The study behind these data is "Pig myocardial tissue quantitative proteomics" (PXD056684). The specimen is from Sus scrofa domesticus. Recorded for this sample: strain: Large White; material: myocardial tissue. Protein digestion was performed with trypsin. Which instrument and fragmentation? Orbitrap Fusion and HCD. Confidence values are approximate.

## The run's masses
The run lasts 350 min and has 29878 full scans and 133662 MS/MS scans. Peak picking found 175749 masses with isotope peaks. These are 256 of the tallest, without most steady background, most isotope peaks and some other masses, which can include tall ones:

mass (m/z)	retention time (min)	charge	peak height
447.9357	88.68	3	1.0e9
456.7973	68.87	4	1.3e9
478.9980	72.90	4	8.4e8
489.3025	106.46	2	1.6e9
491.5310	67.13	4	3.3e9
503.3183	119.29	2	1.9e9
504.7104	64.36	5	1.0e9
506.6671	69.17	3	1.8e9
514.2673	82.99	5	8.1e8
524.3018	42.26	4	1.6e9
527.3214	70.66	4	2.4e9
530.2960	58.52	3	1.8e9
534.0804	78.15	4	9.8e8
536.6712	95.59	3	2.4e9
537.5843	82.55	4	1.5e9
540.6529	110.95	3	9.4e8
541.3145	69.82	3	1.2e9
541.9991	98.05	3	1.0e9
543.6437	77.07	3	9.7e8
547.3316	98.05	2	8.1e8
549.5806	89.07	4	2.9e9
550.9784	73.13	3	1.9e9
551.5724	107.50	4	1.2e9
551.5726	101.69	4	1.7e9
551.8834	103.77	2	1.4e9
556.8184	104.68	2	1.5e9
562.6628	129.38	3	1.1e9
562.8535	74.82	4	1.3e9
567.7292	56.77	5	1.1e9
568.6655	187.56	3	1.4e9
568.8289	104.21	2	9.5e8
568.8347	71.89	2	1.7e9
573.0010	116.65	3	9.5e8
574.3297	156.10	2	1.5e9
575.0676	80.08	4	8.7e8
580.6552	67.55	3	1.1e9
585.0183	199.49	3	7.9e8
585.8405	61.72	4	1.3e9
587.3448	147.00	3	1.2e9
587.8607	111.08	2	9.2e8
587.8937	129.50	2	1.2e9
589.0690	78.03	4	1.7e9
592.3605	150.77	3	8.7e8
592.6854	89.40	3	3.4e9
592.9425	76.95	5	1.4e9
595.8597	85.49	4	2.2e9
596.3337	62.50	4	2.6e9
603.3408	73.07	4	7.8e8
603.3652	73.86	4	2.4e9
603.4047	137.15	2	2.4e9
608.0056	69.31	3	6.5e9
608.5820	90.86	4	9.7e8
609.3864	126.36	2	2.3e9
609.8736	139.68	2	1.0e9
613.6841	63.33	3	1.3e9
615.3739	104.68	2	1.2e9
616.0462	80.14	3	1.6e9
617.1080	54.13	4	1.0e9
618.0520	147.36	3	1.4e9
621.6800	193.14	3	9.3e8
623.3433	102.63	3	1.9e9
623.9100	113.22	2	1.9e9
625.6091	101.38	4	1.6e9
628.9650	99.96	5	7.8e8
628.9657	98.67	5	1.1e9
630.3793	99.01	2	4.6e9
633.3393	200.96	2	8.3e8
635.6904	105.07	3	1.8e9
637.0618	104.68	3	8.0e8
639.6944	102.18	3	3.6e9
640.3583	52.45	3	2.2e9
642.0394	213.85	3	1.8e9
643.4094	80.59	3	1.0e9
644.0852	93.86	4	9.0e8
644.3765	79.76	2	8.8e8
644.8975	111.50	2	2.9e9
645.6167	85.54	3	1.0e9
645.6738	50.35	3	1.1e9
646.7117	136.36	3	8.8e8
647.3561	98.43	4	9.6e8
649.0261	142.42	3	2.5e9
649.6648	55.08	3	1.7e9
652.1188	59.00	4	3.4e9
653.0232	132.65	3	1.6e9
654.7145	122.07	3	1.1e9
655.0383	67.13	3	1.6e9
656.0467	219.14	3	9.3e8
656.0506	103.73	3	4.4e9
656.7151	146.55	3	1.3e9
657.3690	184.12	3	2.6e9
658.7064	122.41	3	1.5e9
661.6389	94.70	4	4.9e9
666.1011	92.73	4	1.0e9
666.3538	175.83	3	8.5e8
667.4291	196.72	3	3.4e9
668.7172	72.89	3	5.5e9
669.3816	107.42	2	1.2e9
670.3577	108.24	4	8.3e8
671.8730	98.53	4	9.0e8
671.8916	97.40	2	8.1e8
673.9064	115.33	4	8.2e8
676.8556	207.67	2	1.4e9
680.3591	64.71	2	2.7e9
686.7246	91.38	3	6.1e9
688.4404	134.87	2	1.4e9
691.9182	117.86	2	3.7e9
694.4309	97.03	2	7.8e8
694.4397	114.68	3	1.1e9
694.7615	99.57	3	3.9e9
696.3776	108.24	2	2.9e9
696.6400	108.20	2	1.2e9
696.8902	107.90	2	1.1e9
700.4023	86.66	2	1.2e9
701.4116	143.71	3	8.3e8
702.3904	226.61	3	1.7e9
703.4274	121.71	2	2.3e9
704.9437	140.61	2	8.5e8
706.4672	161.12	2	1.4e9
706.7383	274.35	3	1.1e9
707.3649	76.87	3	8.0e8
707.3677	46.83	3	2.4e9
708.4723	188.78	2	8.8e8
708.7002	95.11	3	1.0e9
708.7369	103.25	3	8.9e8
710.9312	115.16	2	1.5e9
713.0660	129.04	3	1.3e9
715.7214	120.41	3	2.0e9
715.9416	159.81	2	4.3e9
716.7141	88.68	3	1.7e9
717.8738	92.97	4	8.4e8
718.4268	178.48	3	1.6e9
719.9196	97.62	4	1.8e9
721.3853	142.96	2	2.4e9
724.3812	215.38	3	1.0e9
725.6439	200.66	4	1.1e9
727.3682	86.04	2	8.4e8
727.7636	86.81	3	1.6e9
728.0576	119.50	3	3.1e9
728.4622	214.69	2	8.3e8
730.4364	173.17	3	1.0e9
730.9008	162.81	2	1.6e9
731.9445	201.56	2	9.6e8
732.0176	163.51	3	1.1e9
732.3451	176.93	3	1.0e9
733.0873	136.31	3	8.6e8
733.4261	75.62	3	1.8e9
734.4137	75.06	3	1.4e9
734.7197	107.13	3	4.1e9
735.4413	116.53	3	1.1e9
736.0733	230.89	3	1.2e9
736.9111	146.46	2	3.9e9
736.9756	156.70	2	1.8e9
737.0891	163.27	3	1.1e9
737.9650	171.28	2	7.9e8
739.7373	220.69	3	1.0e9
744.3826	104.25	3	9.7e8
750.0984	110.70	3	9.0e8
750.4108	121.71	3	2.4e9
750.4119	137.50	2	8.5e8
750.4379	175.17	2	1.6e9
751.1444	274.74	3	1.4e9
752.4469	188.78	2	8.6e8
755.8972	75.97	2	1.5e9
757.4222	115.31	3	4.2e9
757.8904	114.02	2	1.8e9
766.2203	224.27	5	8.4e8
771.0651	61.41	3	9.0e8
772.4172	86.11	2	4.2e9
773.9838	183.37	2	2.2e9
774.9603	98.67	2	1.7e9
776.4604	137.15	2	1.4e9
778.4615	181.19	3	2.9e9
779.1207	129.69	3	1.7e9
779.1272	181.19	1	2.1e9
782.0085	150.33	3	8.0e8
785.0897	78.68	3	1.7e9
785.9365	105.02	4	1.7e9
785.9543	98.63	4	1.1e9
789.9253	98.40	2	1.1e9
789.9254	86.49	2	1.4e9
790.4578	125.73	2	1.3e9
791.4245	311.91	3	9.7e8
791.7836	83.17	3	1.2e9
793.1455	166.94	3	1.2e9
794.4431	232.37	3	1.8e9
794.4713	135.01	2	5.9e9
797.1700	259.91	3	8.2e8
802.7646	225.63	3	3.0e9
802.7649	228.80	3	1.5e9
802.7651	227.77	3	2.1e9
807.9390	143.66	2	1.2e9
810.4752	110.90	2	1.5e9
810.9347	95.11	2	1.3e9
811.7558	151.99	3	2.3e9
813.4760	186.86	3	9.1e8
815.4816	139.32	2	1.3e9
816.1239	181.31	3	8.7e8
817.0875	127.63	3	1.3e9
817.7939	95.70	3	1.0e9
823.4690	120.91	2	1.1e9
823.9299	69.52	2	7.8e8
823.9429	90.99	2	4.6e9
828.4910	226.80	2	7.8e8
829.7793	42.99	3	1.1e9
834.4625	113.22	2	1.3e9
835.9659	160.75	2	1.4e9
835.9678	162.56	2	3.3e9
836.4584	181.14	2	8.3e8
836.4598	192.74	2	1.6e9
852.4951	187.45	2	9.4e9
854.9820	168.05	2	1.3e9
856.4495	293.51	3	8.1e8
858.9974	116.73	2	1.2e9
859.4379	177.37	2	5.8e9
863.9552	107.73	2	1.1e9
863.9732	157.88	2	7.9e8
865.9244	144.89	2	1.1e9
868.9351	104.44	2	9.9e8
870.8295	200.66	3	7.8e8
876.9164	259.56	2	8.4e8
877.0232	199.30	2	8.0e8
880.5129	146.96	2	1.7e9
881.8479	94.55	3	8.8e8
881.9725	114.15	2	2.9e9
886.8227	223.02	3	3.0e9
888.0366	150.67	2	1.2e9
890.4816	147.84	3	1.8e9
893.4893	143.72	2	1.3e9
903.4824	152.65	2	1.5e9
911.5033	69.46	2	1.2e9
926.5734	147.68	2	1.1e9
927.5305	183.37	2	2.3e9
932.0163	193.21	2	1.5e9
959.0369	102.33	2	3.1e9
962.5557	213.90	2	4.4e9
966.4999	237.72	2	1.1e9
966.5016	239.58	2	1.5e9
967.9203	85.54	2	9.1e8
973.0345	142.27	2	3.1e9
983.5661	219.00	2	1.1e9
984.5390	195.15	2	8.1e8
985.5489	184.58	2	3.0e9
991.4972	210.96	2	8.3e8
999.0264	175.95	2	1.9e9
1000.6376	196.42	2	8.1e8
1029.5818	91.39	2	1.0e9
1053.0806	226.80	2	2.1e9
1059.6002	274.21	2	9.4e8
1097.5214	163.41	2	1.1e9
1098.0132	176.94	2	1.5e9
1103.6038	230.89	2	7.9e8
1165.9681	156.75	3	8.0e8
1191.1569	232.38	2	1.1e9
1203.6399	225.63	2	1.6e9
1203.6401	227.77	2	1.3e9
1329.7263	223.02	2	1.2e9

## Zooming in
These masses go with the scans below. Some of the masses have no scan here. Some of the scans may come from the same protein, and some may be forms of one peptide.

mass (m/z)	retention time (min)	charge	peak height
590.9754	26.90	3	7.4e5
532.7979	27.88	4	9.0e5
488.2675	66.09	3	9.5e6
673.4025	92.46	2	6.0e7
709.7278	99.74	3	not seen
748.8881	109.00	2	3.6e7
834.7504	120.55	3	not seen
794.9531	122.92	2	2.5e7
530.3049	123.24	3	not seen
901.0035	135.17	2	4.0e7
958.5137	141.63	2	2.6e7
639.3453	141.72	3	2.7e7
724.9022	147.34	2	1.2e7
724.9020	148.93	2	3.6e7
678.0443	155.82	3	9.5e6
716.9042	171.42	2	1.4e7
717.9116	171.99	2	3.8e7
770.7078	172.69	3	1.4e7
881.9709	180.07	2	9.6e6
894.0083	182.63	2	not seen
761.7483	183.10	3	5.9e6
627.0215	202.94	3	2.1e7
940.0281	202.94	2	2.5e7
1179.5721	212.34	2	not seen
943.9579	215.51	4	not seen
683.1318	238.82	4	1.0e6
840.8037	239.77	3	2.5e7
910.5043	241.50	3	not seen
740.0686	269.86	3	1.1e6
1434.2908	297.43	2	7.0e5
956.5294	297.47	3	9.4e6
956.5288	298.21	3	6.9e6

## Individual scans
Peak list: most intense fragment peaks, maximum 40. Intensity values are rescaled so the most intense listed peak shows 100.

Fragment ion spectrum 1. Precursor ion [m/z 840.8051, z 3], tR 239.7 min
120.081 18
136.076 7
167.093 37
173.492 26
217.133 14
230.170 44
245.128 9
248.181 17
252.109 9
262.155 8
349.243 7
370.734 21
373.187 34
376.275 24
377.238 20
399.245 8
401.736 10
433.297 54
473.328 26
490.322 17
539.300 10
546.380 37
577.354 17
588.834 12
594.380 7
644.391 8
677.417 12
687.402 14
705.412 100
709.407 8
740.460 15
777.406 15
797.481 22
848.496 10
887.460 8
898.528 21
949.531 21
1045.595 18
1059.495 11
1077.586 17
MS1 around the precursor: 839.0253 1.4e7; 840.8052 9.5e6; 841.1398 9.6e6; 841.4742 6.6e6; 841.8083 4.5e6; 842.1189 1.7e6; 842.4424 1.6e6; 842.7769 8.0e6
Assignment: [+229.1629]-EWLEAK[+229.1629]EMDLLAQEK[+229.1629] (toss-up, 45%); something unlisted (toss-up, 55%)
From: DUF4795 domain-containing protein (A0A8D1WI34), if the peptide is right
Fragment annotation:
whole tag: 230.170
y1: 376.275
y7: 1045.595
y8++: 588.834

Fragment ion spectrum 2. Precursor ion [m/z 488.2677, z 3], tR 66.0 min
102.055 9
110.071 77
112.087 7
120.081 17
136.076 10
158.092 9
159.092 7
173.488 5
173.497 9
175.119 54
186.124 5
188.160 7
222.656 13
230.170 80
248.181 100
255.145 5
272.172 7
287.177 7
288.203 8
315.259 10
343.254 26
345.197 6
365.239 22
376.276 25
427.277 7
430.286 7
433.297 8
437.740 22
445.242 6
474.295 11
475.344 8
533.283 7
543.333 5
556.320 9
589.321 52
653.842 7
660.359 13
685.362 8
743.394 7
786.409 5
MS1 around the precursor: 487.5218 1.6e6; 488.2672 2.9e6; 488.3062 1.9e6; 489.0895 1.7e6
Assignment: [+229.1629]-LMDATEELRR (near certain, 99%)
From: Laminin subunit beta-2 (LAMB2, A0A8D0Q8X1)
Fragment annotation:
whole tag: 230.170
y1: 175.119
b3: 589.321
b1: 343.254
y7++: 437.740
y3++: 222.656
b4: 660.359
b2: 474.295
a1: 315.259
y4-NH3: 556.320
y1-NH3: 158.092
immonium E: 102.055
y5-NH3: 685.362
y3-NH3: 427.277
y4++: 287.177
immonium R-NH3: 112.087
b5-H2O: 743.394
y6-NH3: 786.409

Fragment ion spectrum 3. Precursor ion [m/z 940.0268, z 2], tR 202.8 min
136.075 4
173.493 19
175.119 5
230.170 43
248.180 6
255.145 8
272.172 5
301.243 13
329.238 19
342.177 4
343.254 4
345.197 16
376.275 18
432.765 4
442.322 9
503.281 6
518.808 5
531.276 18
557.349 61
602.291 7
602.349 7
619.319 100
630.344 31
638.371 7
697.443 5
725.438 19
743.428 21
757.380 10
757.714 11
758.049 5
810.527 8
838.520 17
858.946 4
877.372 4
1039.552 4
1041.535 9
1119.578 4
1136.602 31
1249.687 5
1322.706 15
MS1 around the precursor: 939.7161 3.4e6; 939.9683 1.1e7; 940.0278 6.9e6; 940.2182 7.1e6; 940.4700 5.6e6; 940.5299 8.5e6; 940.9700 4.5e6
Assignment: [+229.1629]-VLDPAIPIPDPYSPR (near certain, 99%)
From: Laminin subunit beta-2 (LAMB2, A0A8D0Q8X1)
Fragment annotation:
y5: 619.319
b3: 557.349
whole tag: 230.170
y10-H2O: 1136.602
b1: 329.238
b5: 725.438
b6: 838.520
y12: 1322.706
a1: 301.243
b2: 442.322
y9: 1041.535
y2-NH3: 255.145
a6: 810.527
y5-NH3: 602.291
y1: 175.119
a5: 697.443
y2: 272.172
immonium Y: 136.075
y3-NH3: 342.177
Likely interfering peptide: [+229.1629]-DWVIPPINLPENSR, 2+, precursor 940.02. Ions: b2 531.276, b3 630.344, b4 743.428, y9 1039.552, y11 1249.687

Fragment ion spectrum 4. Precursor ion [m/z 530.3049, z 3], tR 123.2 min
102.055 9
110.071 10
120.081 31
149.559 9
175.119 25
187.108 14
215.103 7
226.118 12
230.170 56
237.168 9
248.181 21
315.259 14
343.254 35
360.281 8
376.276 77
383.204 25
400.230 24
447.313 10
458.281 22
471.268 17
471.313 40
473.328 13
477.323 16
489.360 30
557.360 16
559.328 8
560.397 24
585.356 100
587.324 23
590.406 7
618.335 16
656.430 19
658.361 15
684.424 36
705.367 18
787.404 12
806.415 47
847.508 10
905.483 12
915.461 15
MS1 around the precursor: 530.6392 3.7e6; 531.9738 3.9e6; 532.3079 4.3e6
Assignment: [+229.1629]-IQNVVTSFAPQR (near certain, 99%)
From: Laminin subunit beta-2 (LAMB2, A0A8D0Q8X1)
Fragment annotation:
b3: 585.356
whole tag: 230.170
y7: 806.415
b2: 471.313
b4: 684.424
b1: 343.254
immonium F: 120.081
y1: 175.119
y3-NH3: 383.204
y3: 400.230
a4: 656.430
y6: 705.367
y4: 471.268
a3: 557.360
y5: 618.335
a1: 315.259
internal PQ: 226.118
y8: 905.483

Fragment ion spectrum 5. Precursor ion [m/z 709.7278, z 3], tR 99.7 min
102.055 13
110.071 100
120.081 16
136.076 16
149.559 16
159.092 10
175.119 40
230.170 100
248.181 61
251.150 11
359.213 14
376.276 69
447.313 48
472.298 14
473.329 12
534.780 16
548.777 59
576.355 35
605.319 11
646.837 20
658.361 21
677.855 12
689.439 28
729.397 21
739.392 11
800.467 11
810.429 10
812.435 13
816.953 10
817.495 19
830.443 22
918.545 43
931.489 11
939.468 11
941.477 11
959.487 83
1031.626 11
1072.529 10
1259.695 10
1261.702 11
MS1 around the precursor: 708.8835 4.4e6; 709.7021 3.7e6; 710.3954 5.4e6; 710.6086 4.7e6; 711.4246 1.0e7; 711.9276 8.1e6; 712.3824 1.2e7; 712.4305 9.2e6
Assignment: [+229.1629]-EIGEATEHLTQLEAK[+229.1629] (near certain, 99%)
From: Laminin subunit beta-2 (LAMB2, A0A8D0Q8X1)
Fragment annotation:
whole tag: 230.170
immonium H: 110.071
b7: 959.487
y1: 376.276
b8++: 548.777
y2: 447.313
y6: 918.545
y3: 576.355
y4: 689.439
b6: 830.443
b4: 658.361
b5: 729.397
b10-H2O++: 646.837
y5: 817.495
b1: 359.213
b2: 472.298
b6-H2O: 812.435
immonium E: 102.055
b7-H2O: 941.477
y7: 1031.626
b9++: 605.319
internal HL: 251.150
a7: 931.489
y5-NH3: 800.467

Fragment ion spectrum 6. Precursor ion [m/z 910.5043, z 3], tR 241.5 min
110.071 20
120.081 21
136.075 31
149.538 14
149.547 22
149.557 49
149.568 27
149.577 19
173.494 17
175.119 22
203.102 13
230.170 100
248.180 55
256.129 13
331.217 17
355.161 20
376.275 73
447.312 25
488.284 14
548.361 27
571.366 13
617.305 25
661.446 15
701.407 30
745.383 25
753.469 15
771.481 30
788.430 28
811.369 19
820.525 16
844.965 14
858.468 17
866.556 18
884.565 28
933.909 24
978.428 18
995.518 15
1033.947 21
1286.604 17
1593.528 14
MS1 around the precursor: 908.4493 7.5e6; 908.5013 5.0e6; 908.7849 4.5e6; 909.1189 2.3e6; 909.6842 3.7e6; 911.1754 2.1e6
Assignment: [+229.1629]-VLELSIPASPEQIQHLAGEIAER (very likely, 90%)
From: Laminin subunit beta-2 (LAMB2, A0A8D0Q8X1)
Fragment annotation:
whole tag: 230.170
b5: 771.481
b6: 884.565
y7: 745.383
y1: 175.119
immonium H: 110.071
internal PEQ: 355.161
b6-H2O: 866.556
y8: 858.468
b5-H2O: 753.469
y9: 995.518
y4: 488.284
b3: 571.366
internal PAS: 256.129

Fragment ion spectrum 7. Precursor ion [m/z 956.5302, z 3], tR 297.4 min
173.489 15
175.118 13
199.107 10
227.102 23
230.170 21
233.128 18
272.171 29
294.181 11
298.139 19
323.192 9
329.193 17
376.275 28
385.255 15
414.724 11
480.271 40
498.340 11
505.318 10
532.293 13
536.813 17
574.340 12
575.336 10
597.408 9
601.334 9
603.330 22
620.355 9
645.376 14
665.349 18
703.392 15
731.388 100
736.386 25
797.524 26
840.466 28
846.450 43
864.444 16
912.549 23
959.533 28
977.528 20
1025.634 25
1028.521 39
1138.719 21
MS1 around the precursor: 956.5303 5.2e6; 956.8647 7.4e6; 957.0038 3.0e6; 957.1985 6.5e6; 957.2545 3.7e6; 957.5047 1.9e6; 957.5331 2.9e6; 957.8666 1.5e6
Assignment: [+229.1629]-TGGSAQPEAPYSGPSLLIDSLVLLPR (near certain, 99%)
From: Laminin subunit beta-2 (LAMB2, A0A8D0Q8X1)
Fragment annotation:
b6: 731.388
b9: 1028.521
y2: 272.171
y7: 797.524
y9: 1025.634
y8: 912.549
internal PE: 227.102
b5: 603.330
y10: 1138.719
whole tag: 230.170
internal PEA: 298.139
y3: 385.255
a6: 703.392
b4: 532.293
y1: 175.118
y4: 498.340
internal PE-CO: 199.107
a5: 575.336
y5: 597.408

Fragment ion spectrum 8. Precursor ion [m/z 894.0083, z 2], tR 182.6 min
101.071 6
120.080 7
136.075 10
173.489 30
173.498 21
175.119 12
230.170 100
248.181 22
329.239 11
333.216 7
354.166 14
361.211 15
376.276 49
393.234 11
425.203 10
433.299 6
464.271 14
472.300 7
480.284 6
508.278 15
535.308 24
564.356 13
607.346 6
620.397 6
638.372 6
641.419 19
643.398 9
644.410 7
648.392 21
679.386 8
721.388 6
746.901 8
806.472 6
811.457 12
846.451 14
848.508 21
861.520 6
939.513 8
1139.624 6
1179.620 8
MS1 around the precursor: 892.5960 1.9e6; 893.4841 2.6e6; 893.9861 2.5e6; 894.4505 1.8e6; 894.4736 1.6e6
Assignment: [+229.1629]-YAALYQPLFDK[+229.1629] (near certain, 99%)
From: Nucleosome assembly protein 1 like 4 (NAP1L4, A0A5G2QGC0)
Fragment annotation:
whole tag: 230.170
y1: 376.276
b3: 535.308
y5: 848.508
b4: 648.392
b2: 464.271
b5: 811.457
b1: 393.234
immonium Y: 136.075
b6: 939.513
immonium F: 120.080
a4: 620.397
y3: 638.372
immonium Q: 101.071
y7: 1139.624
Likely interfering peptide: [+229.1629]-MFVGGLSWDTSK[+229.1629], 2+, precursor 893.48. Ions: b2 508.278, y3 564.356, b3 607.346, y4 679.386, b5 721.388, y9 1179.620

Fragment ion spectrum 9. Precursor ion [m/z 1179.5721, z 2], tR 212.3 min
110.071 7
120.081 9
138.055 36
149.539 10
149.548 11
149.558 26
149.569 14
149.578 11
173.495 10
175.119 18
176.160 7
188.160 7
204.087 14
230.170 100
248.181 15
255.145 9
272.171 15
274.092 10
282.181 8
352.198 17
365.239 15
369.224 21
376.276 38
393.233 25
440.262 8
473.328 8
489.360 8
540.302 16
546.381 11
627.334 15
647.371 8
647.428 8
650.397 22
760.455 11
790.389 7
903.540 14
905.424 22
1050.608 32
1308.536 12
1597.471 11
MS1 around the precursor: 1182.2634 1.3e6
Assignment: [+229.1629]-YFSYDC[+57.0215]GADFPGVPLAPPR (near certain, 99%)
From: Laminin subunit beta-2 (LAMB2, A0A8D0Q8X1)
Fragment annotation:
whole tag: 230.170
y10: 1050.608
b1: 393.233
b5: 905.424
y6: 650.397
y3: 369.224
y1: 175.119
y3-NH3: 352.198
b2: 540.302
a1: 365.239
y2: 272.171
b3: 627.334
y9: 903.540
b9: 1308.536
immonium F: 120.081
y2-NH3: 255.145
y4: 440.262
internal PLA: 282.181
b4: 790.389

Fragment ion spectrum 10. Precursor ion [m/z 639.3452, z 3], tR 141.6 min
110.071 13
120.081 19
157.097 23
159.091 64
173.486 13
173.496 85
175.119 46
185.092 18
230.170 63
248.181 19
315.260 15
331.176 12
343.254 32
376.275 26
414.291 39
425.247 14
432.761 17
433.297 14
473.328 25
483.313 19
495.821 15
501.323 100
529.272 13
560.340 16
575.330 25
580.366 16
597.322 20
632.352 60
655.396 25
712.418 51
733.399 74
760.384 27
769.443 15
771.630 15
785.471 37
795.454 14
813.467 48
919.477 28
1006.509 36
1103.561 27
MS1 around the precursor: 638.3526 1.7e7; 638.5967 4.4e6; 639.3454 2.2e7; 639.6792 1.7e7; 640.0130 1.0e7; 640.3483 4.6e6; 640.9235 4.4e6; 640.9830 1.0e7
Assignment: [+229.1629]-LASPGGTPSWTGPGFVR (near certain, 99%)
From: Laminin subunit beta-2 (LAMB2, A0A8D0Q8X1)
Fragment annotation:
b3: 501.323
y7: 733.399
immonium W: 159.091
whole tag: 230.170
y6: 632.352
b6: 712.418
b7: 813.467
y1: 175.119
b2: 414.291
a7: 785.471
y9: 1006.509
b1: 343.254
y8: 919.477
y10: 1103.561
y5: 575.330
a3: 473.328
b5: 655.396
internal SP-CO: 157.097
immonium F: 120.081
b3-H2O: 483.313
internal SP: 185.092
b4-H2O: 580.366
a1: 315.260
b7-H2O: 795.454

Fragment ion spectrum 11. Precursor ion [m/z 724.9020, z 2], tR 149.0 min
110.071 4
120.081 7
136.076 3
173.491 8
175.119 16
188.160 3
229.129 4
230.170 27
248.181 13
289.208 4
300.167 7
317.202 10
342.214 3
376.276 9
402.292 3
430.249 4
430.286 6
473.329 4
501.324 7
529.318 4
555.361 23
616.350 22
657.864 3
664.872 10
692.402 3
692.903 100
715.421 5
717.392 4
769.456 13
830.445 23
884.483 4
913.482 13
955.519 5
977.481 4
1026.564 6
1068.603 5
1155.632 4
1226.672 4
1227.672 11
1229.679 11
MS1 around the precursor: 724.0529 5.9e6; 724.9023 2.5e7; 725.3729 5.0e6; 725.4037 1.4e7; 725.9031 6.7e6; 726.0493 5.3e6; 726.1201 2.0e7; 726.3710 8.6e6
Assignment: [+229.1629]-SLADVDM[+15.9949]ILAR (near certain, 99%)
From: Laminin subunit beta-2 (LAMB2, A0A8D0Q8X1)
Fragment annotation:
precursor-CH4SO++: 692.903
whole tag: 230.170
b6: 830.445
y5-CH4SO: 555.361
b4: 616.350
y1: 175.119
y7-CH4SO: 769.456
b7-CH4SO: 913.482
b1: 317.202
b3: 501.324
b2: 430.286
b8-CH4SO: 1026.564
y9-CH4SO: 955.519
b5: 715.421
y10-CH4SO: 1068.603
a3: 473.329
a1: 289.208
b7: 977.481
y8-CH4SO: 884.483
y2-NH3: 229.129
y3-NH3: 342.214
a2: 402.292

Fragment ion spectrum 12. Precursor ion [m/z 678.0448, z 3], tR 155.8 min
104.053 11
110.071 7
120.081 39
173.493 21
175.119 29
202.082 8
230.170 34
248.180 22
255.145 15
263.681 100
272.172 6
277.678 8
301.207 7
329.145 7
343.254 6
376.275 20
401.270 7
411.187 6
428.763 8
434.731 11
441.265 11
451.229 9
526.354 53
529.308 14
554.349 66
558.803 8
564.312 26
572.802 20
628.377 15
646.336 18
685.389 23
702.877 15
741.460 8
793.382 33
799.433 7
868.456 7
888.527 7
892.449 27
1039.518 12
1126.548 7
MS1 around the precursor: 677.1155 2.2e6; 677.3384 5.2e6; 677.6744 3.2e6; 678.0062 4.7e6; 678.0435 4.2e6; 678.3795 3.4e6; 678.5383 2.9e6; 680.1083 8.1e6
Assignment: [+229.1629]-LREGQAMEFLVASVPR (very likely, 90%)
From: Laminin subunit beta-2 (LAMB2, A0A8D0Q8X1)
Fragment annotation:
immonium F: 120.081
whole tag: 230.170
y1: 175.119
b8++: 572.802
b9++: 646.336
y6: 628.377
y2-NH3: 255.145
b10++: 702.877
y5: 529.308
immonium M: 104.053
y7: 741.460
y8: 888.527
b1: 343.254
y2: 272.172

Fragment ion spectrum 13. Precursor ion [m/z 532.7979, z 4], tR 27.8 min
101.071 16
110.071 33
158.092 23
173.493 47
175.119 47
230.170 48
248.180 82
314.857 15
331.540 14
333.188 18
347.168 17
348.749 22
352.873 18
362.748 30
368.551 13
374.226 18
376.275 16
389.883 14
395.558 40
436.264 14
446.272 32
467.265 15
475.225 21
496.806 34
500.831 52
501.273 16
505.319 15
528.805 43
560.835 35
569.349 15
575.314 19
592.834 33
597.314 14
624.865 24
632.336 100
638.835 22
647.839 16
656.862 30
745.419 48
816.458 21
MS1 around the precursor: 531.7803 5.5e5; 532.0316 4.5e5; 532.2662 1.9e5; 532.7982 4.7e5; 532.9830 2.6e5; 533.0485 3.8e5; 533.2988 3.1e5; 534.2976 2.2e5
Assignment: [+229.1629]-K[+229.1629]HM[+15.9949]ANQQALGELSAR (near certain, 99%)
From: Laminin subunit beta-2 (LAMB2, A0A8D0Q8X1)
Fragment annotation:
y6: 632.336
y7: 745.419
whole tag: 230.170
y1: 175.119
b5++: 528.805
b6+++: 395.558
immonium H: 110.071
b6++: 592.834
y4: 446.272
b7++: 656.862
b2++: 362.748
y1-NH3: 158.092
y8: 816.458
y5: 575.314
b5+++: 352.873
y3: 333.188
immonium Q: 101.071
b4+++: 314.857
b3++: 436.264

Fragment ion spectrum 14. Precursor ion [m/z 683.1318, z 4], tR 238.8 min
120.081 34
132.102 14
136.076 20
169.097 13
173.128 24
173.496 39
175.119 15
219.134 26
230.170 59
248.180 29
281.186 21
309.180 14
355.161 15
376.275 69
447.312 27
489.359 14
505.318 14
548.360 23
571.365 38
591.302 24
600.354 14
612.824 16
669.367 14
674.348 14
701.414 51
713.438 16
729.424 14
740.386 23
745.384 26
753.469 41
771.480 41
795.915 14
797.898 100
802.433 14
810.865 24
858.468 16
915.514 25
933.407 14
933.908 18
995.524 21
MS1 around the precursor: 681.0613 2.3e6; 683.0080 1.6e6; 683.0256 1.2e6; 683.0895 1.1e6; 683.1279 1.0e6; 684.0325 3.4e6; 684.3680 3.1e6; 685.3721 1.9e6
Same neutral mass as scan 6, in a different charge state, but 3 min earlier. The peaks in common include scan 6's b3, b5, y1, y7, y8 and y9.
Assignment: [+229.1629]-VLELSIPASPEQIQHLAGEIAER (very likely, 90%)
From: Laminin subunit beta-2 (LAMB2, A0A8D0Q8X1)
Fragment annotation:
whole tag: 230.170
b5: 771.480
b5-H2O: 753.469
b3: 571.365
y7: 745.384
y9: 995.524
y8: 858.468
y1: 175.119
internal PEQ: 355.161
y14++: 795.915
y6: 674.348

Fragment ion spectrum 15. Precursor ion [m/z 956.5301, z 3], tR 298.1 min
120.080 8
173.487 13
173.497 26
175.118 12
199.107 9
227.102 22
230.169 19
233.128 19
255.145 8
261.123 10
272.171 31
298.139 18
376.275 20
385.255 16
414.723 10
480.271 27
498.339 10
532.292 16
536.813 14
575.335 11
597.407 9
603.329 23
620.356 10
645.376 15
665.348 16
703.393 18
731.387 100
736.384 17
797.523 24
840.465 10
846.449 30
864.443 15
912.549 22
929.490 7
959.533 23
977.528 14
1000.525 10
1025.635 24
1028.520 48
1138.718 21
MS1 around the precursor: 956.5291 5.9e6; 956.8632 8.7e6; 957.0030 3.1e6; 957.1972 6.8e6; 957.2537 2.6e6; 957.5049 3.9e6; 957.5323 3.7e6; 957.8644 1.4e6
Same precursor as scan 7. The peaks in common include that scan's y2, y3, y4, y5, y7, y8, y9 and y10.
Assignment: [+229.1629]-TGGSAQPEAPYSGPSLLIDSLVLLPR (near certain, 99%)
From: Laminin subunit beta-2 (LAMB2, A0A8D0Q8X1)
Fragment annotation:
b6: 731.387
b9: 1028.520
y2: 272.171
y9: 1025.635
y7: 797.523
b5: 603.329
y8: 912.549
internal PE: 227.102
y10: 1138.718
internal PY-CO: 233.128
whole tag: 230.169
a6: 703.393
internal PEA: 298.139
y3: 385.255
b4: 532.292
y1: 175.118
a5: 575.335
y4: 498.339
internal PY: 261.123
a9: 1000.525
internal PE-CO: 199.107
y5: 597.407
y2-NH3: 255.145

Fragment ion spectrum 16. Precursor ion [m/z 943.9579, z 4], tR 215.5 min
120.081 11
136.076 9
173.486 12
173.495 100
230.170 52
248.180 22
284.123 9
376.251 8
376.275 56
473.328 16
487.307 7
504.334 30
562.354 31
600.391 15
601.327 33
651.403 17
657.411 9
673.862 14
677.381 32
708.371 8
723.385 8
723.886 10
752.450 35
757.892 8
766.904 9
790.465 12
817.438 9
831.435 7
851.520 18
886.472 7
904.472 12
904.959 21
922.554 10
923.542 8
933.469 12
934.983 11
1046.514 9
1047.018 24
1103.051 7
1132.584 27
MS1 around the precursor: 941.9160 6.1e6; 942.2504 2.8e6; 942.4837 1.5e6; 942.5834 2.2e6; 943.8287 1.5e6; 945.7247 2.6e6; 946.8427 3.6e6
Assignment: [+229.1629]-SEPDK[+229.1629]ADPFSFEGPEIVDC[+57.0215]DGC[+57.0215]AIDWK[+229.1629] picked at isotope +1 (very likely, 90%)
From: Nucleosome assembly protein 1 like 4 (NAP1L4, A0A5G2QGC0)
Fragment annotation:
y1: 376.275
whole tag: 230.170
b7++: 601.327
y3: 677.381
y2: 562.354
b15++ isotope: 1047.018
b12++: 904.959
b13++: 933.469
y4: 790.465
immonium F: 120.081
b9++ isotope: 723.886
b10++: 766.904
internal ADP: 284.123
b15++: 1046.514
b10-H2O++: 757.892
b9++: 723.385
b16++: 1103.051
b11-H2O++: 831.435

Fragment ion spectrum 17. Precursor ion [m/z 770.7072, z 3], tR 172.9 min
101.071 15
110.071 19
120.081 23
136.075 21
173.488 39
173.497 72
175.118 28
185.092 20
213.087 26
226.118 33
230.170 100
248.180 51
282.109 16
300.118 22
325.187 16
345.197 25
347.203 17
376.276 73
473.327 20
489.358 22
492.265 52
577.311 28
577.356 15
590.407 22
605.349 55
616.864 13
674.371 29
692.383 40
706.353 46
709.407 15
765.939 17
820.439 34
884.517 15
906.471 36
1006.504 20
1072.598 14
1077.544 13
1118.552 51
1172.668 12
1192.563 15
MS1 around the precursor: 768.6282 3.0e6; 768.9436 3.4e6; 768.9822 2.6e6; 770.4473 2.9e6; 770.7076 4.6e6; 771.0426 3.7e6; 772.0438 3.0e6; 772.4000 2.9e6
Assignment: [+229.1629]-DFLSQEGADPDSIEMVATR (near certain, 99%)
From: Laminin subunit beta-2 (LAMB2, A0A8D0Q8X1)
Fragment annotation:
whole tag: 230.170
b3: 605.349
b2: 492.265
y10: 1118.552
y6: 706.353
b4: 692.383
y8: 906.471
b5: 820.439
b4-H2O: 674.371
y1: 175.118
y5: 577.311
internal DP: 213.087
b1: 345.197
immonium F: 120.081
internal PDS: 300.118
internal DP-CO: 185.092
b7: 1006.504
y3: 347.203
internal PDS-H2O: 282.109
a3: 577.356
b9: 1192.563
immonium Q: 101.071
b8: 1077.544

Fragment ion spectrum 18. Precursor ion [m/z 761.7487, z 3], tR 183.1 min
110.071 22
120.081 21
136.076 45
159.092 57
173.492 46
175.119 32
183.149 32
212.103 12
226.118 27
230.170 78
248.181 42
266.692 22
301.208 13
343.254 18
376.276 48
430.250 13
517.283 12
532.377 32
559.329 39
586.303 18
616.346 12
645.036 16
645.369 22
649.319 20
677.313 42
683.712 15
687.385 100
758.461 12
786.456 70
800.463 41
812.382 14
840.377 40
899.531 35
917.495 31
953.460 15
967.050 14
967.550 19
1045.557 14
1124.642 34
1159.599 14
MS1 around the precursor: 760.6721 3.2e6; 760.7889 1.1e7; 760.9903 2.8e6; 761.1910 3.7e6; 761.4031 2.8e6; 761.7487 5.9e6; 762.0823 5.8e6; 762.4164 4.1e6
Assignment: [+229.1629]-LTDQVMQNPQVLAALQER (near certain, 99%)
From: Nucleosome assembly protein 1 like 4 (NAP1L4, A0A5G2QGC0)
Fragment annotation:
b4: 687.385
whole tag: 230.170
b5: 786.456
y7: 800.463
b3: 559.329
y8: 899.531
y10: 1124.642
y1: 175.119
b6: 917.495
b1: 343.254
b7: 1045.557
b8: 1159.599
y5: 616.346
a5: 758.461

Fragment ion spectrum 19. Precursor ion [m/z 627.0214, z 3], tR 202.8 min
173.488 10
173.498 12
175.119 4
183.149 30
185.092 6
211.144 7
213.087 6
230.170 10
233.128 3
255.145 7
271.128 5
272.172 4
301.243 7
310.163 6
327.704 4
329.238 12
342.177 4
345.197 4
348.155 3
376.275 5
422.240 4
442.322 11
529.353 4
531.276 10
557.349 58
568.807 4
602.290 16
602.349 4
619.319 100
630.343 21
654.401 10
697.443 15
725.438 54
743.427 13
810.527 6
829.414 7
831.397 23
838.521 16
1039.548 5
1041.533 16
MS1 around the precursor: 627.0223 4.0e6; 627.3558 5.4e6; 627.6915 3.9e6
The same neutral mass as scan 3, in a different charge state and at about the same time. The peaks in common include that scan's b2, b3, b5, b6, y1, y2, y5 and y9.
Assignment: [+229.1629]-VLDPAIPIPDPYSPR (near certain, 99%)
From: Laminin subunit beta-2 (LAMB2, A0A8D0Q8X1)
Fragment annotation:
y5: 619.319
b3: 557.349
b5: 725.438
internal IP-CO: 183.149
y7: 831.397
b6: 838.521
y9: 1041.533
y5-NH3: 602.290
a5: 697.443
b1: 329.238
b2: 442.322
b4: 654.401
whole tag: 230.170
y2-NH3: 255.145
a1: 301.243
internal IP: 211.144
internal DP: 213.087
a6: 810.527
y5++: 310.163
internal SP: 185.092
y3-NH3: 342.177
y10-H2O++: 568.807
y1: 175.119
y2: 272.172
a3: 529.353
internal PYS: 348.155
Likely interfering peptide: [+229.1629]-DWVIPPINLPENSR, 3+, precursor 627.01. Ions: b2 531.276, b3 630.343, b4 743.427, y7 829.414, y9 1039.548

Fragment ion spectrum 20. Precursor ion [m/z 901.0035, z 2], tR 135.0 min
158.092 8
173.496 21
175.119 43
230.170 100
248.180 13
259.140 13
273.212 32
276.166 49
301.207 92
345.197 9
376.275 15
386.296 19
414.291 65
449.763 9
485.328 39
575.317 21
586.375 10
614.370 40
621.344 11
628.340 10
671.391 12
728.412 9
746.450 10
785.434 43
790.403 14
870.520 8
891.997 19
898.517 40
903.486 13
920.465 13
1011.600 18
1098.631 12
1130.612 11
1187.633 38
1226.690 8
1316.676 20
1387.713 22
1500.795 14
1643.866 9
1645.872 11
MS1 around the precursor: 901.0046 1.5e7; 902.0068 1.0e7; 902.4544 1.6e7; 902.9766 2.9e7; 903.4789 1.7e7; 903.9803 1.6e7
Assignment: [+229.1629]-ALAEGGGILSQVAETR (near certain, 99%)
From: Laminin subunit beta-2 (LAMB2, A0A8D0Q8X1)
Fragment annotation:
whole tag: 230.170
b1: 301.207
b2: 414.291
y2: 276.166
b7: 785.434
y1: 175.119
b4: 614.370
b8: 898.517
b3: 485.328
y12: 1187.633
a1: 273.212
y14: 1387.713
y5: 575.317
y13: 1316.676
precursor-H2O++: 891.997
a2: 386.296
b9: 1011.600
y15: 1500.795
y7: 790.403
y2-NH3: 259.140
y8: 903.486
b5: 671.391
b10: 1098.631
y11: 1130.612
a4: 586.375
b6: 728.412
b11: 1226.690
y1-NH3: 158.092
a8: 870.520

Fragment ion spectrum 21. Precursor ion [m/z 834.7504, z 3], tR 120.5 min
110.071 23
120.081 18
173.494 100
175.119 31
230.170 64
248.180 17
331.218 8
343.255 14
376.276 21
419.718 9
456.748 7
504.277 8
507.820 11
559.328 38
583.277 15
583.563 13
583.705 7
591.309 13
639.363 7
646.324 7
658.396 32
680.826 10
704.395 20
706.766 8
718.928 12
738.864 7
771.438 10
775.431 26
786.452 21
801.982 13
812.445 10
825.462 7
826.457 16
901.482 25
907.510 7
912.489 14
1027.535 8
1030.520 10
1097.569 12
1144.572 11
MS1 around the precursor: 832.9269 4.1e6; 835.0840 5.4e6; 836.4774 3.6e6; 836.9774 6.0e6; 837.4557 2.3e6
Assignment: [+229.1629]-LTDVQDENFNANHALSSLER (near certain, 99%)
From: Laminin subunit beta-2 (LAMB2, A0A8D0Q8X1)
Fragment annotation:
whole tag: 230.170
b3: 559.328
b4: 658.396
y1: 175.119
y7: 775.431
b6: 901.482
immonium H: 110.071
b5: 786.452
y6: 704.395
immonium F: 120.081
y8: 912.489
b1: 343.255
y5: 591.309
y10: 1097.569
b8: 1144.572
b7: 1030.520
y4: 504.277
y8++: 456.748

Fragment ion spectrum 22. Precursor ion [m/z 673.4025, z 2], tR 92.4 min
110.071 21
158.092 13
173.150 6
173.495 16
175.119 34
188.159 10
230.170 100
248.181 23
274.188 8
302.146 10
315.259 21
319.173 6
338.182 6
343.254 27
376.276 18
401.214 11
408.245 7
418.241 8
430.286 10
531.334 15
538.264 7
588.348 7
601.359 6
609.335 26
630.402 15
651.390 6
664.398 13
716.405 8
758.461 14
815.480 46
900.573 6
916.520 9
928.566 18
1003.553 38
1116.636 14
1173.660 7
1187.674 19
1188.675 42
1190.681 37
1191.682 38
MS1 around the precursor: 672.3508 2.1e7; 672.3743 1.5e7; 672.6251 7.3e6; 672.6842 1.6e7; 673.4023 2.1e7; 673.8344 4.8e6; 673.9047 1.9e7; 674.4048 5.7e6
Assignment: [+229.1629]-LSTVQGIVGSR (near certain, 99%)
From: Laminin subunit beta-2 (LAMB2, A0A8D0Q8X1)
Fragment annotation:
whole tag: 230.170
b6: 815.480
y10: 1003.553
y1: 175.119
b1: 343.254
a1: 315.259
b7: 928.566
b3: 531.334
b4: 630.402
b5: 758.461
precursor-H2O++: 664.398
y1-NH3: 158.092
y4-NH3: 401.214
b2: 430.286
y3-NH3: 302.146
y9: 916.520
y7: 716.405
y4: 418.241
y6: 588.348
a7: 900.573
y3: 319.173

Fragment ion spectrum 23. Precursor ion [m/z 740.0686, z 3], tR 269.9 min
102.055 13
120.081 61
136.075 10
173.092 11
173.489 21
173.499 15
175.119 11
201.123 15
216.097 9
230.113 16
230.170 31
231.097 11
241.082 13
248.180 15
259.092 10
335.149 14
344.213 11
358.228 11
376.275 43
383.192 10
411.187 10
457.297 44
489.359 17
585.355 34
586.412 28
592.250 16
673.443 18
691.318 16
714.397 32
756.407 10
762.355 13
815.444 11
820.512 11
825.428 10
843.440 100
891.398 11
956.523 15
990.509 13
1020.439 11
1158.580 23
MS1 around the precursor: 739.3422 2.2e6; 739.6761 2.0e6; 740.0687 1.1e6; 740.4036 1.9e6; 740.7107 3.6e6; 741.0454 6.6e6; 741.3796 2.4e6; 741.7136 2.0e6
Assignment: [+229.1629]-QVPSDSFFNFFSPLK[+229.1629] (near certain, 99%)
From: Nucleosome assembly protein 1 like 4 (NAP1L4, A0A5G2QGC0)
Fragment annotation:
b6: 843.440
immonium F: 120.081
b2: 457.297
y1: 376.275
whole tag: 230.170
y3: 586.412
y4: 673.443
y2: 489.359
b7: 990.509
y5: 820.512
b1: 358.228
a6: 815.444
b5: 756.407
b6-H2O: 825.428

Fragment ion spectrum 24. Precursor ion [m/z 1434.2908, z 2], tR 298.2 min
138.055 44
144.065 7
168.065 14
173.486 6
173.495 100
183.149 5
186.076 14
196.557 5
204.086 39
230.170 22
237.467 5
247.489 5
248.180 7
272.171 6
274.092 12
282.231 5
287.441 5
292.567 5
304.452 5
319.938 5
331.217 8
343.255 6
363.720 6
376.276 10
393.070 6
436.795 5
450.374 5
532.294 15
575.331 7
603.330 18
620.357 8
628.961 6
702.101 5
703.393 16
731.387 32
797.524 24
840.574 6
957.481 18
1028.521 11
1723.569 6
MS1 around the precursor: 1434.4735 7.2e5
Same neutral mass as scan 15, in a different charge state and at about the same time. Recurring here: that scan's b4, b5, b6, b9, y2 and y7.
Assignment: [+229.1629]-TGGSAQPEAPYSGPSLLIDSLVLLPR (very likely, 90%)
From: Laminin subunit beta-2 (LAMB2, A0A8D0Q8X1)
Fragment annotation:
b6: 731.387
y7: 797.524
whole tag: 230.170
b5: 603.330
b8: 957.481
a6: 703.393
b4: 532.294
b9: 1028.521
b1: 331.217
a5: 575.331
y2: 272.171

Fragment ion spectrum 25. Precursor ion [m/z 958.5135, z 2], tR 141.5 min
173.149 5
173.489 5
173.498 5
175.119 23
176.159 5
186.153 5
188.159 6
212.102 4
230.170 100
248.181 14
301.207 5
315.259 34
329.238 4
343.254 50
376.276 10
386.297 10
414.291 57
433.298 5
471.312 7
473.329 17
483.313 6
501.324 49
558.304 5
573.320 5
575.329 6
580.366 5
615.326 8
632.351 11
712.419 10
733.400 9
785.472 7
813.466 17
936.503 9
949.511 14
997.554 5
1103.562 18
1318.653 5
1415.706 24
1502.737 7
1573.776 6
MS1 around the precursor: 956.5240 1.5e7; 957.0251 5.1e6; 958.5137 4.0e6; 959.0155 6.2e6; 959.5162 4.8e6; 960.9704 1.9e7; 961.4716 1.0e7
The same neutral mass as scan 10, in a different charge state and at about the same time. The peaks in common include scan 10's b3, b6, b7, y1, y5, y6, y7 and y10.
Assignment: [+229.1629]-LASPGGTPSWTGPGFVR (near certain, 99%)
From: Laminin subunit beta-2 (LAMB2, A0A8D0Q8X1)
Fragment annotation:
whole tag: 230.170
b2: 414.291
b1: 343.254
b3: 501.324
a1: 315.259
y14: 1415.706
y1: 175.119
y10: 1103.562
a3: 473.329
b7: 813.466
precursor-H2O++: 949.511
y6: 632.351
b6: 712.419
a2: 386.297
y7: 733.400
y6-NH3: 615.326
a7: 785.472
y15: 1502.737
y5: 575.329
y16: 1573.776
b3-H2O: 483.313
b9: 997.554
y5-NH3: 558.304
y13: 1318.653
b4-H2O: 580.366
internal PGG: 212.102

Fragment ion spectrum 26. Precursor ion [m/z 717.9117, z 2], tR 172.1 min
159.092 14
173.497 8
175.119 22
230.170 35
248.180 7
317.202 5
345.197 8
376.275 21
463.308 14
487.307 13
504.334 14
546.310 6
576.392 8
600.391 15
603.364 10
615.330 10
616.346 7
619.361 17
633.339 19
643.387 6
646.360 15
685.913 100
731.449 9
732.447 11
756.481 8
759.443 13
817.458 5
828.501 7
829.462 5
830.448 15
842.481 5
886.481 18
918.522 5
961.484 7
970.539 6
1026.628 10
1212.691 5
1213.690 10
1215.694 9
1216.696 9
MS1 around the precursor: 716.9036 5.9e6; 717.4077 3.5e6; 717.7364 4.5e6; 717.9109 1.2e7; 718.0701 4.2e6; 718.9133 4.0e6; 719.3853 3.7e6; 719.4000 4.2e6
Assignment: [+229.1629]-SLADVDMILAR picked at isotope +2 (likely, 65%); something unlisted (long shot, 35%)
From: Laminin subunit beta-2 (LAMB2, A0A8D0Q8X1), if the peptide is right
Fragment annotation:
whole tag: 230.170
y1: 175.119
b6: 830.448
y5: 603.364
b4: 616.346
b7: 961.484
b1: 317.202
y7: 817.458

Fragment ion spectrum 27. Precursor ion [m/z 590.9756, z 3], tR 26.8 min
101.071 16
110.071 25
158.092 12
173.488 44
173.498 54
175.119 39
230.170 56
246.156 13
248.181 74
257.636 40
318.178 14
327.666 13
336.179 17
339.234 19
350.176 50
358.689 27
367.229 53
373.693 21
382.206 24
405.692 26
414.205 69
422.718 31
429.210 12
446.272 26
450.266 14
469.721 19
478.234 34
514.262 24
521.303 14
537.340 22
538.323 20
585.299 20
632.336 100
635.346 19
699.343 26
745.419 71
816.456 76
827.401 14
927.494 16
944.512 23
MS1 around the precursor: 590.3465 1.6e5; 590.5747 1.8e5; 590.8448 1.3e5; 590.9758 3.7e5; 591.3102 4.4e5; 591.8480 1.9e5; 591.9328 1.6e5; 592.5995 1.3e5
Relative to scan 13, this peptide measures about 357.26 Da lighter. Recurring here: scan 13's y1, y4, y6, y7 and y8. Moved by the same mass, divided by the ion's charge: that scan's b3++ to 257.636 (b2++ here), b5++ to 350.176 (b4++ here), b6++ to 414.205 (b5++ here), b7++ to 478.234 (b6++ here).
Assignment: [+229.1629]-HM[+15.9949]ANQQALGELSAR (near certain, 99%)
From: Laminin subunit beta-2 (LAMB2, A0A8D0Q8X1)
Fragment annotation:
y6: 632.336
y8: 816.456
y7: 745.419
b5++: 414.205
whole tag: 230.170
b1: 367.229
b4++: 350.176
b2++: 257.636
y1: 175.119
b6++: 478.234
b5-NH3++: 405.692
y4: 446.272
b4: 699.343
immonium H: 110.071
b2: 514.262
y9: 944.512
b3: 585.299
b6-NH3++: 469.721
a1: 339.234
b4-CH4SO: 635.346
immonium Q: 101.071
y9-NH3: 927.494
b3-CH4SO: 521.303
b2-CH4SO: 450.266
b5: 827.401
y2: 246.156
y1-NH3: 158.092

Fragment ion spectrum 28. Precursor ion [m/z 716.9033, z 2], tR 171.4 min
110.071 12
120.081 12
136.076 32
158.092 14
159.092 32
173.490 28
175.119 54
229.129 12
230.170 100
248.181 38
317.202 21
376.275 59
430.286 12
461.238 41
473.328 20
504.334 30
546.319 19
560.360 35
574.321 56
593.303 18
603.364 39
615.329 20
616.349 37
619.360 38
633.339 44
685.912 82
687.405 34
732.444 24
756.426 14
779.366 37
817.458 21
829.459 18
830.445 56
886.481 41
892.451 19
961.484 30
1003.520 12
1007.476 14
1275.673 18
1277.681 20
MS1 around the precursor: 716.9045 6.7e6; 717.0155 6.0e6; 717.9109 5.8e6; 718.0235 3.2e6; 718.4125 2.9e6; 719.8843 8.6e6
Relative to scan 11, the neutral mass is about 16.00 Da lighter. The peaks in common include that scan's b1, b2, b4, b6 and y1. Shifted by that mass: that scan's b7 to 961.484.
Assignment: [+229.1629]-SLADVDMILAR (near certain, 99%)
From: Laminin subunit beta-2 (LAMB2, A0A8D0Q8X1)
Fragment annotation:
whole tag: 230.170
b6: 830.445
y1: 175.119
y5: 603.364
b4: 616.349
b7: 961.484
b1: 317.202
y7: 817.458
a3: 473.328
y1-NH3: 158.092
b2: 430.286
y2-NH3: 229.129
y9: 1003.520
Likely interfering peptide: [+229.1629]-AC[+57.0215]LISM[+15.9949]GYDLGEAEFAR, 3+, precursor 716.68. Ions: b2 461.238, b3 574.321, y5 593.303, b4 687.405, y7 779.366, y8 892.451, y9 1007.476

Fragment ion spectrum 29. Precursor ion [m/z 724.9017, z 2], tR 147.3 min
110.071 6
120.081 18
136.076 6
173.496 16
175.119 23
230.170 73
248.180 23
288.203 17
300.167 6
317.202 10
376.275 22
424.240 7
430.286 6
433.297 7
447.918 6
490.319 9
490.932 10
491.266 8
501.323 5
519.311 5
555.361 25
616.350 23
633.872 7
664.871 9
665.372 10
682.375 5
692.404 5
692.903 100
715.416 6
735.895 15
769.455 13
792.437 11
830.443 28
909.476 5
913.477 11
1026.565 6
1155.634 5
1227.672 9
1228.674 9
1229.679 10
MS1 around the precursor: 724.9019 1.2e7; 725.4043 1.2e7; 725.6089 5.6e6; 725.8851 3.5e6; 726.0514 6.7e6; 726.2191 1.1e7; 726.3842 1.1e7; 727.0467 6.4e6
Same precursor as scan 11, but 2 min earlier. Recurring here: that scan's b1, b2, b3, b4, b5, b6 and y1.
Assignment: [+229.1629]-SLADVDM[+15.9949]ILAR (near certain, 99%)
From: Laminin subunit beta-2 (LAMB2, A0A8D0Q8X1)
Fragment annotation:
precursor-CH4SO++: 692.903
whole tag: 230.170
b6: 830.443
y5-CH4SO: 555.361
y1: 175.119
b4: 616.350
y7-CH4SO: 769.455
b7-CH4SO: 913.477
b1: 317.202
b5: 715.416
b2: 430.286
b8-CH4SO: 1026.565
b3: 501.323

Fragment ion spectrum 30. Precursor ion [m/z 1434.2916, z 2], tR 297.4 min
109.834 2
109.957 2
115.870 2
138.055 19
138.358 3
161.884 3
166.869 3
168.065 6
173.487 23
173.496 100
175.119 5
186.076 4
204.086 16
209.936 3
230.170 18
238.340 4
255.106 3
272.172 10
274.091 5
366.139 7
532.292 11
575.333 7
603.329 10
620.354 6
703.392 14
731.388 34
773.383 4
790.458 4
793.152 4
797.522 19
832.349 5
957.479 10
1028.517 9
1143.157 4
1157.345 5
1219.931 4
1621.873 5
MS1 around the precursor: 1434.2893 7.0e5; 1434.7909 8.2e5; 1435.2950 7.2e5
The same neutral mass as scan 7, at another charge and at about the same time. Recurring here: scan 7's b4, b5, b6, b9, y1, y2 and y7.
Assignment: [+229.1629]-TGGSAQPEAPYSGPSLLIDSLVLLPR (very likely, 90%)
From: Laminin subunit beta-2 (LAMB2, A0A8D0Q8X1)
Fragment annotation:
b6: 731.388
y7: 797.522
whole tag: 230.170
a6: 703.392
b4: 532.292
b8: 957.479
b5: 603.329
y2: 272.172
b9: 1028.517
a5: 575.333
y1: 175.119

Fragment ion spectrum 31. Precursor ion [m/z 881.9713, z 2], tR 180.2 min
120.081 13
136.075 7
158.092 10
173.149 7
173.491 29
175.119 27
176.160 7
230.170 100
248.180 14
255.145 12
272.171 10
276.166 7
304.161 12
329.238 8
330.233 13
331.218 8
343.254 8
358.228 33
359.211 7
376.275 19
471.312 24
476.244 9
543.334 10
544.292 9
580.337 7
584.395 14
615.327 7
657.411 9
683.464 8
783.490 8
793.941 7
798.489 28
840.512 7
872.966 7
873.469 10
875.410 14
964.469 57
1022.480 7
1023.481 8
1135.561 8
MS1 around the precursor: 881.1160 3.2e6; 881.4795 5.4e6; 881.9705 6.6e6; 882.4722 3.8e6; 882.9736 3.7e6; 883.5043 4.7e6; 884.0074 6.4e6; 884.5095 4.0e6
Assignment: [+229.1629]-EGQAMEFLVASVPR (near certain, 99%)
From: Laminin subunit beta-2 (LAMB2, A0A8D0Q8X1)
Fragment annotation:
whole tag: 230.170
y1: 175.119
b6: 875.410
immonium F: 120.081
y2-NH3: 255.145
y2: 272.171
precursor-H2O++ isotope: 873.469
y1-NH3: 158.092
b3: 544.292
b8: 1135.561
a1: 331.218
b7 isotope: 1023.481
b4: 615.327
precursor-H2O++: 872.966
b7: 1022.480
b1: 359.211
Likely interfering peptide: [+229.1629]-QIIVDPLSFSEER, 2+, precursor 881.48. Ions: y2 304.161, b2 471.312, b3 584.395, b4 683.464, b5 798.489, y8 964.469

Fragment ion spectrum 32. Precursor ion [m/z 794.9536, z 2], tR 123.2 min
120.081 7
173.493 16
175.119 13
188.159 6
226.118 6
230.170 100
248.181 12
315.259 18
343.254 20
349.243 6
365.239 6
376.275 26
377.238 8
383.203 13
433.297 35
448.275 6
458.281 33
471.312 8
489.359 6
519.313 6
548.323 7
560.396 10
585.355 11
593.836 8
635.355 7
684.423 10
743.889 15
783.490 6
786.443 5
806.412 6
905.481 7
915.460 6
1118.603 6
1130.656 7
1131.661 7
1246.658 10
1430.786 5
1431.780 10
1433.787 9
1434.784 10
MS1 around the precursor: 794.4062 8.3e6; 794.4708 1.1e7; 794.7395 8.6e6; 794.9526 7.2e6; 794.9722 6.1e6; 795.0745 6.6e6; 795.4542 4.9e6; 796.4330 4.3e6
The same neutral mass as scan 4, in a different charge state and at about the same time. The peaks in common include scan 4's b1, b2, b3, b4, y1, y7 and y8.
Assignment: [+229.1629]-IQNVVTSFAPQR (near certain, 99%)
From: Laminin subunit beta-2 (LAMB2, A0A8D0Q8X1)
Fragment annotation:
whole tag: 230.170
b1: 343.254
a1: 315.259
y1: 175.119
y3-NH3: 383.203
b3: 585.355
b4: 684.423
y11: 1246.658
b2: 471.312
y8: 905.481
immonium F: 120.081
y10: 1118.603
y7: 806.412
b5: 783.490
precursor-NH3++: 786.443

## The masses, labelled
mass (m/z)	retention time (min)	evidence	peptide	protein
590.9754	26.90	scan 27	[+229.1629]-HM[+15.9949]ANQQALGELSAR	LAMB2
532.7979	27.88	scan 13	[+229.1629]-K[+229.1629]HM[+15.9949]ANQQALGELSAR	LAMB2
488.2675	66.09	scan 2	[+229.1629]-LMDATEELRR	LAMB2
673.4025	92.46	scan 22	[+229.1629]-LSTVQGIVGSR	LAMB2
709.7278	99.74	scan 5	[+229.1629]-EIGEATEHLTQLEAK[+229.1629]	LAMB2
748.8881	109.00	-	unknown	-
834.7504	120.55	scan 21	[+229.1629]-LTDVQDENFNANHALSSLER	LAMB2
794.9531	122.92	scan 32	[+229.1629]-IQNVVTSFAPQR	LAMB2
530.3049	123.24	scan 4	[+229.1629]-IQNVVTSFAPQR	LAMB2
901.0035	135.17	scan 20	[+229.1629]-ALAEGGGILSQVAETR	LAMB2
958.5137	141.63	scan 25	[+229.1629]-LASPGGTPSWTGPGFVR	LAMB2
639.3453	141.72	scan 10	[+229.1629]-LASPGGTPSWTGPGFVR	LAMB2
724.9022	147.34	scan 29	[+229.1629]-SLADVDM[+15.9949]ILAR	LAMB2
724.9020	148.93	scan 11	[+229.1629]-SLADVDM[+15.9949]ILAR	LAMB2
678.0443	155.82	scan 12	[+229.1629]-LREGQAMEFLVASVPR	LAMB2
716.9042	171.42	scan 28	[+229.1629]-SLADVDMILAR	LAMB2
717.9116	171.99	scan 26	[+229.1629]-SLADVDMILAR picked at isotope +2 (uncertain)	LAMB2, if the peptide is right
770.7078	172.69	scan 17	[+229.1629]-DFLSQEGADPDSIEMVATR	LAMB2
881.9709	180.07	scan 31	[+229.1629]-EGQAMEFLVASVPR	LAMB2
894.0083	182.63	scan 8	[+229.1629]-YAALYQPLFDK[+229.1629]	NAP1L4
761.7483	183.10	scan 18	[+229.1629]-LTDQVMQNPQVLAALQER	NAP1L4
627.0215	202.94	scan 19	[+229.1629]-VLDPAIPIPDPYSPR	LAMB2
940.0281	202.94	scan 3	[+229.1629]-VLDPAIPIPDPYSPR	LAMB2
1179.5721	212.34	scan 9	[+229.1629]-YFSYDC[+57.0215]GADFPGVPLAPPR	LAMB2
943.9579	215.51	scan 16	[+229.1629]-SEPDK[+229.1629]ADPFSFEGPEIVDC[+57.0215]DGC[+57.0215]AIDWK[+229.1629] picked at isotope +1	NAP1L4
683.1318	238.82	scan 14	[+229.1629]-VLELSIPASPEQIQHLAGEIAER	LAMB2
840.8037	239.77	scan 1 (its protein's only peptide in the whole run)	[+229.1629]-EWLEAK[+229.1629]EMDLLAQEK[+229.1629] (only a guess)	DUF4795 domain-containing protein (A0A8D1WI34), if the peptide is right (rests on one peptide)
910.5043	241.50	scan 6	[+229.1629]-VLELSIPASPEQIQHLAGEIAER	LAMB2
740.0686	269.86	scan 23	[+229.1629]-QVPSDSFFNFFSPLK[+229.1629]	NAP1L4
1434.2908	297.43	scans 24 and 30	[+229.1629]-TGGSAQPEAPYSGPSLLIDSLVLLPR	LAMB2
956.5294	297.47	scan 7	[+229.1629]-TGGSAQPEAPYSGPSLLIDSLVLLPR	LAMB2
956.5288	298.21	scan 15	[+229.1629]-TGGSAQPEAPYSGPSLLIDSLVLLPR	LAMB2

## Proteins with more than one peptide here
- Scans 2, 3, 4, 5, 6, 7, 9, 10, 11, 12, 13, 14, 15, 17, 19, 20, 21, 22, 24, 25, 27, 28, 29, 30, 31 and 32: 17 peptides of Laminin subunit beta-2 (LAMB2, A0A8D0Q8X1). These scans cover residues 191-202, 260-278, 304-318, 668-700, 781-806, 1326-1336, 1346-1390, 1470-1484, 1554-1569, 1609-1650 and 1653-1663 of its 1886 residues. Scan 26 may belong here too.
- Scans 8, 16, 18 and 23: 4 peptides of Nucleosome assembly protein 1 like 4 (NAP1L4, A0A5G2QGC0). These scans cover residues 23-40, 91-101, 225-251 and 279-293 of its 488 residues.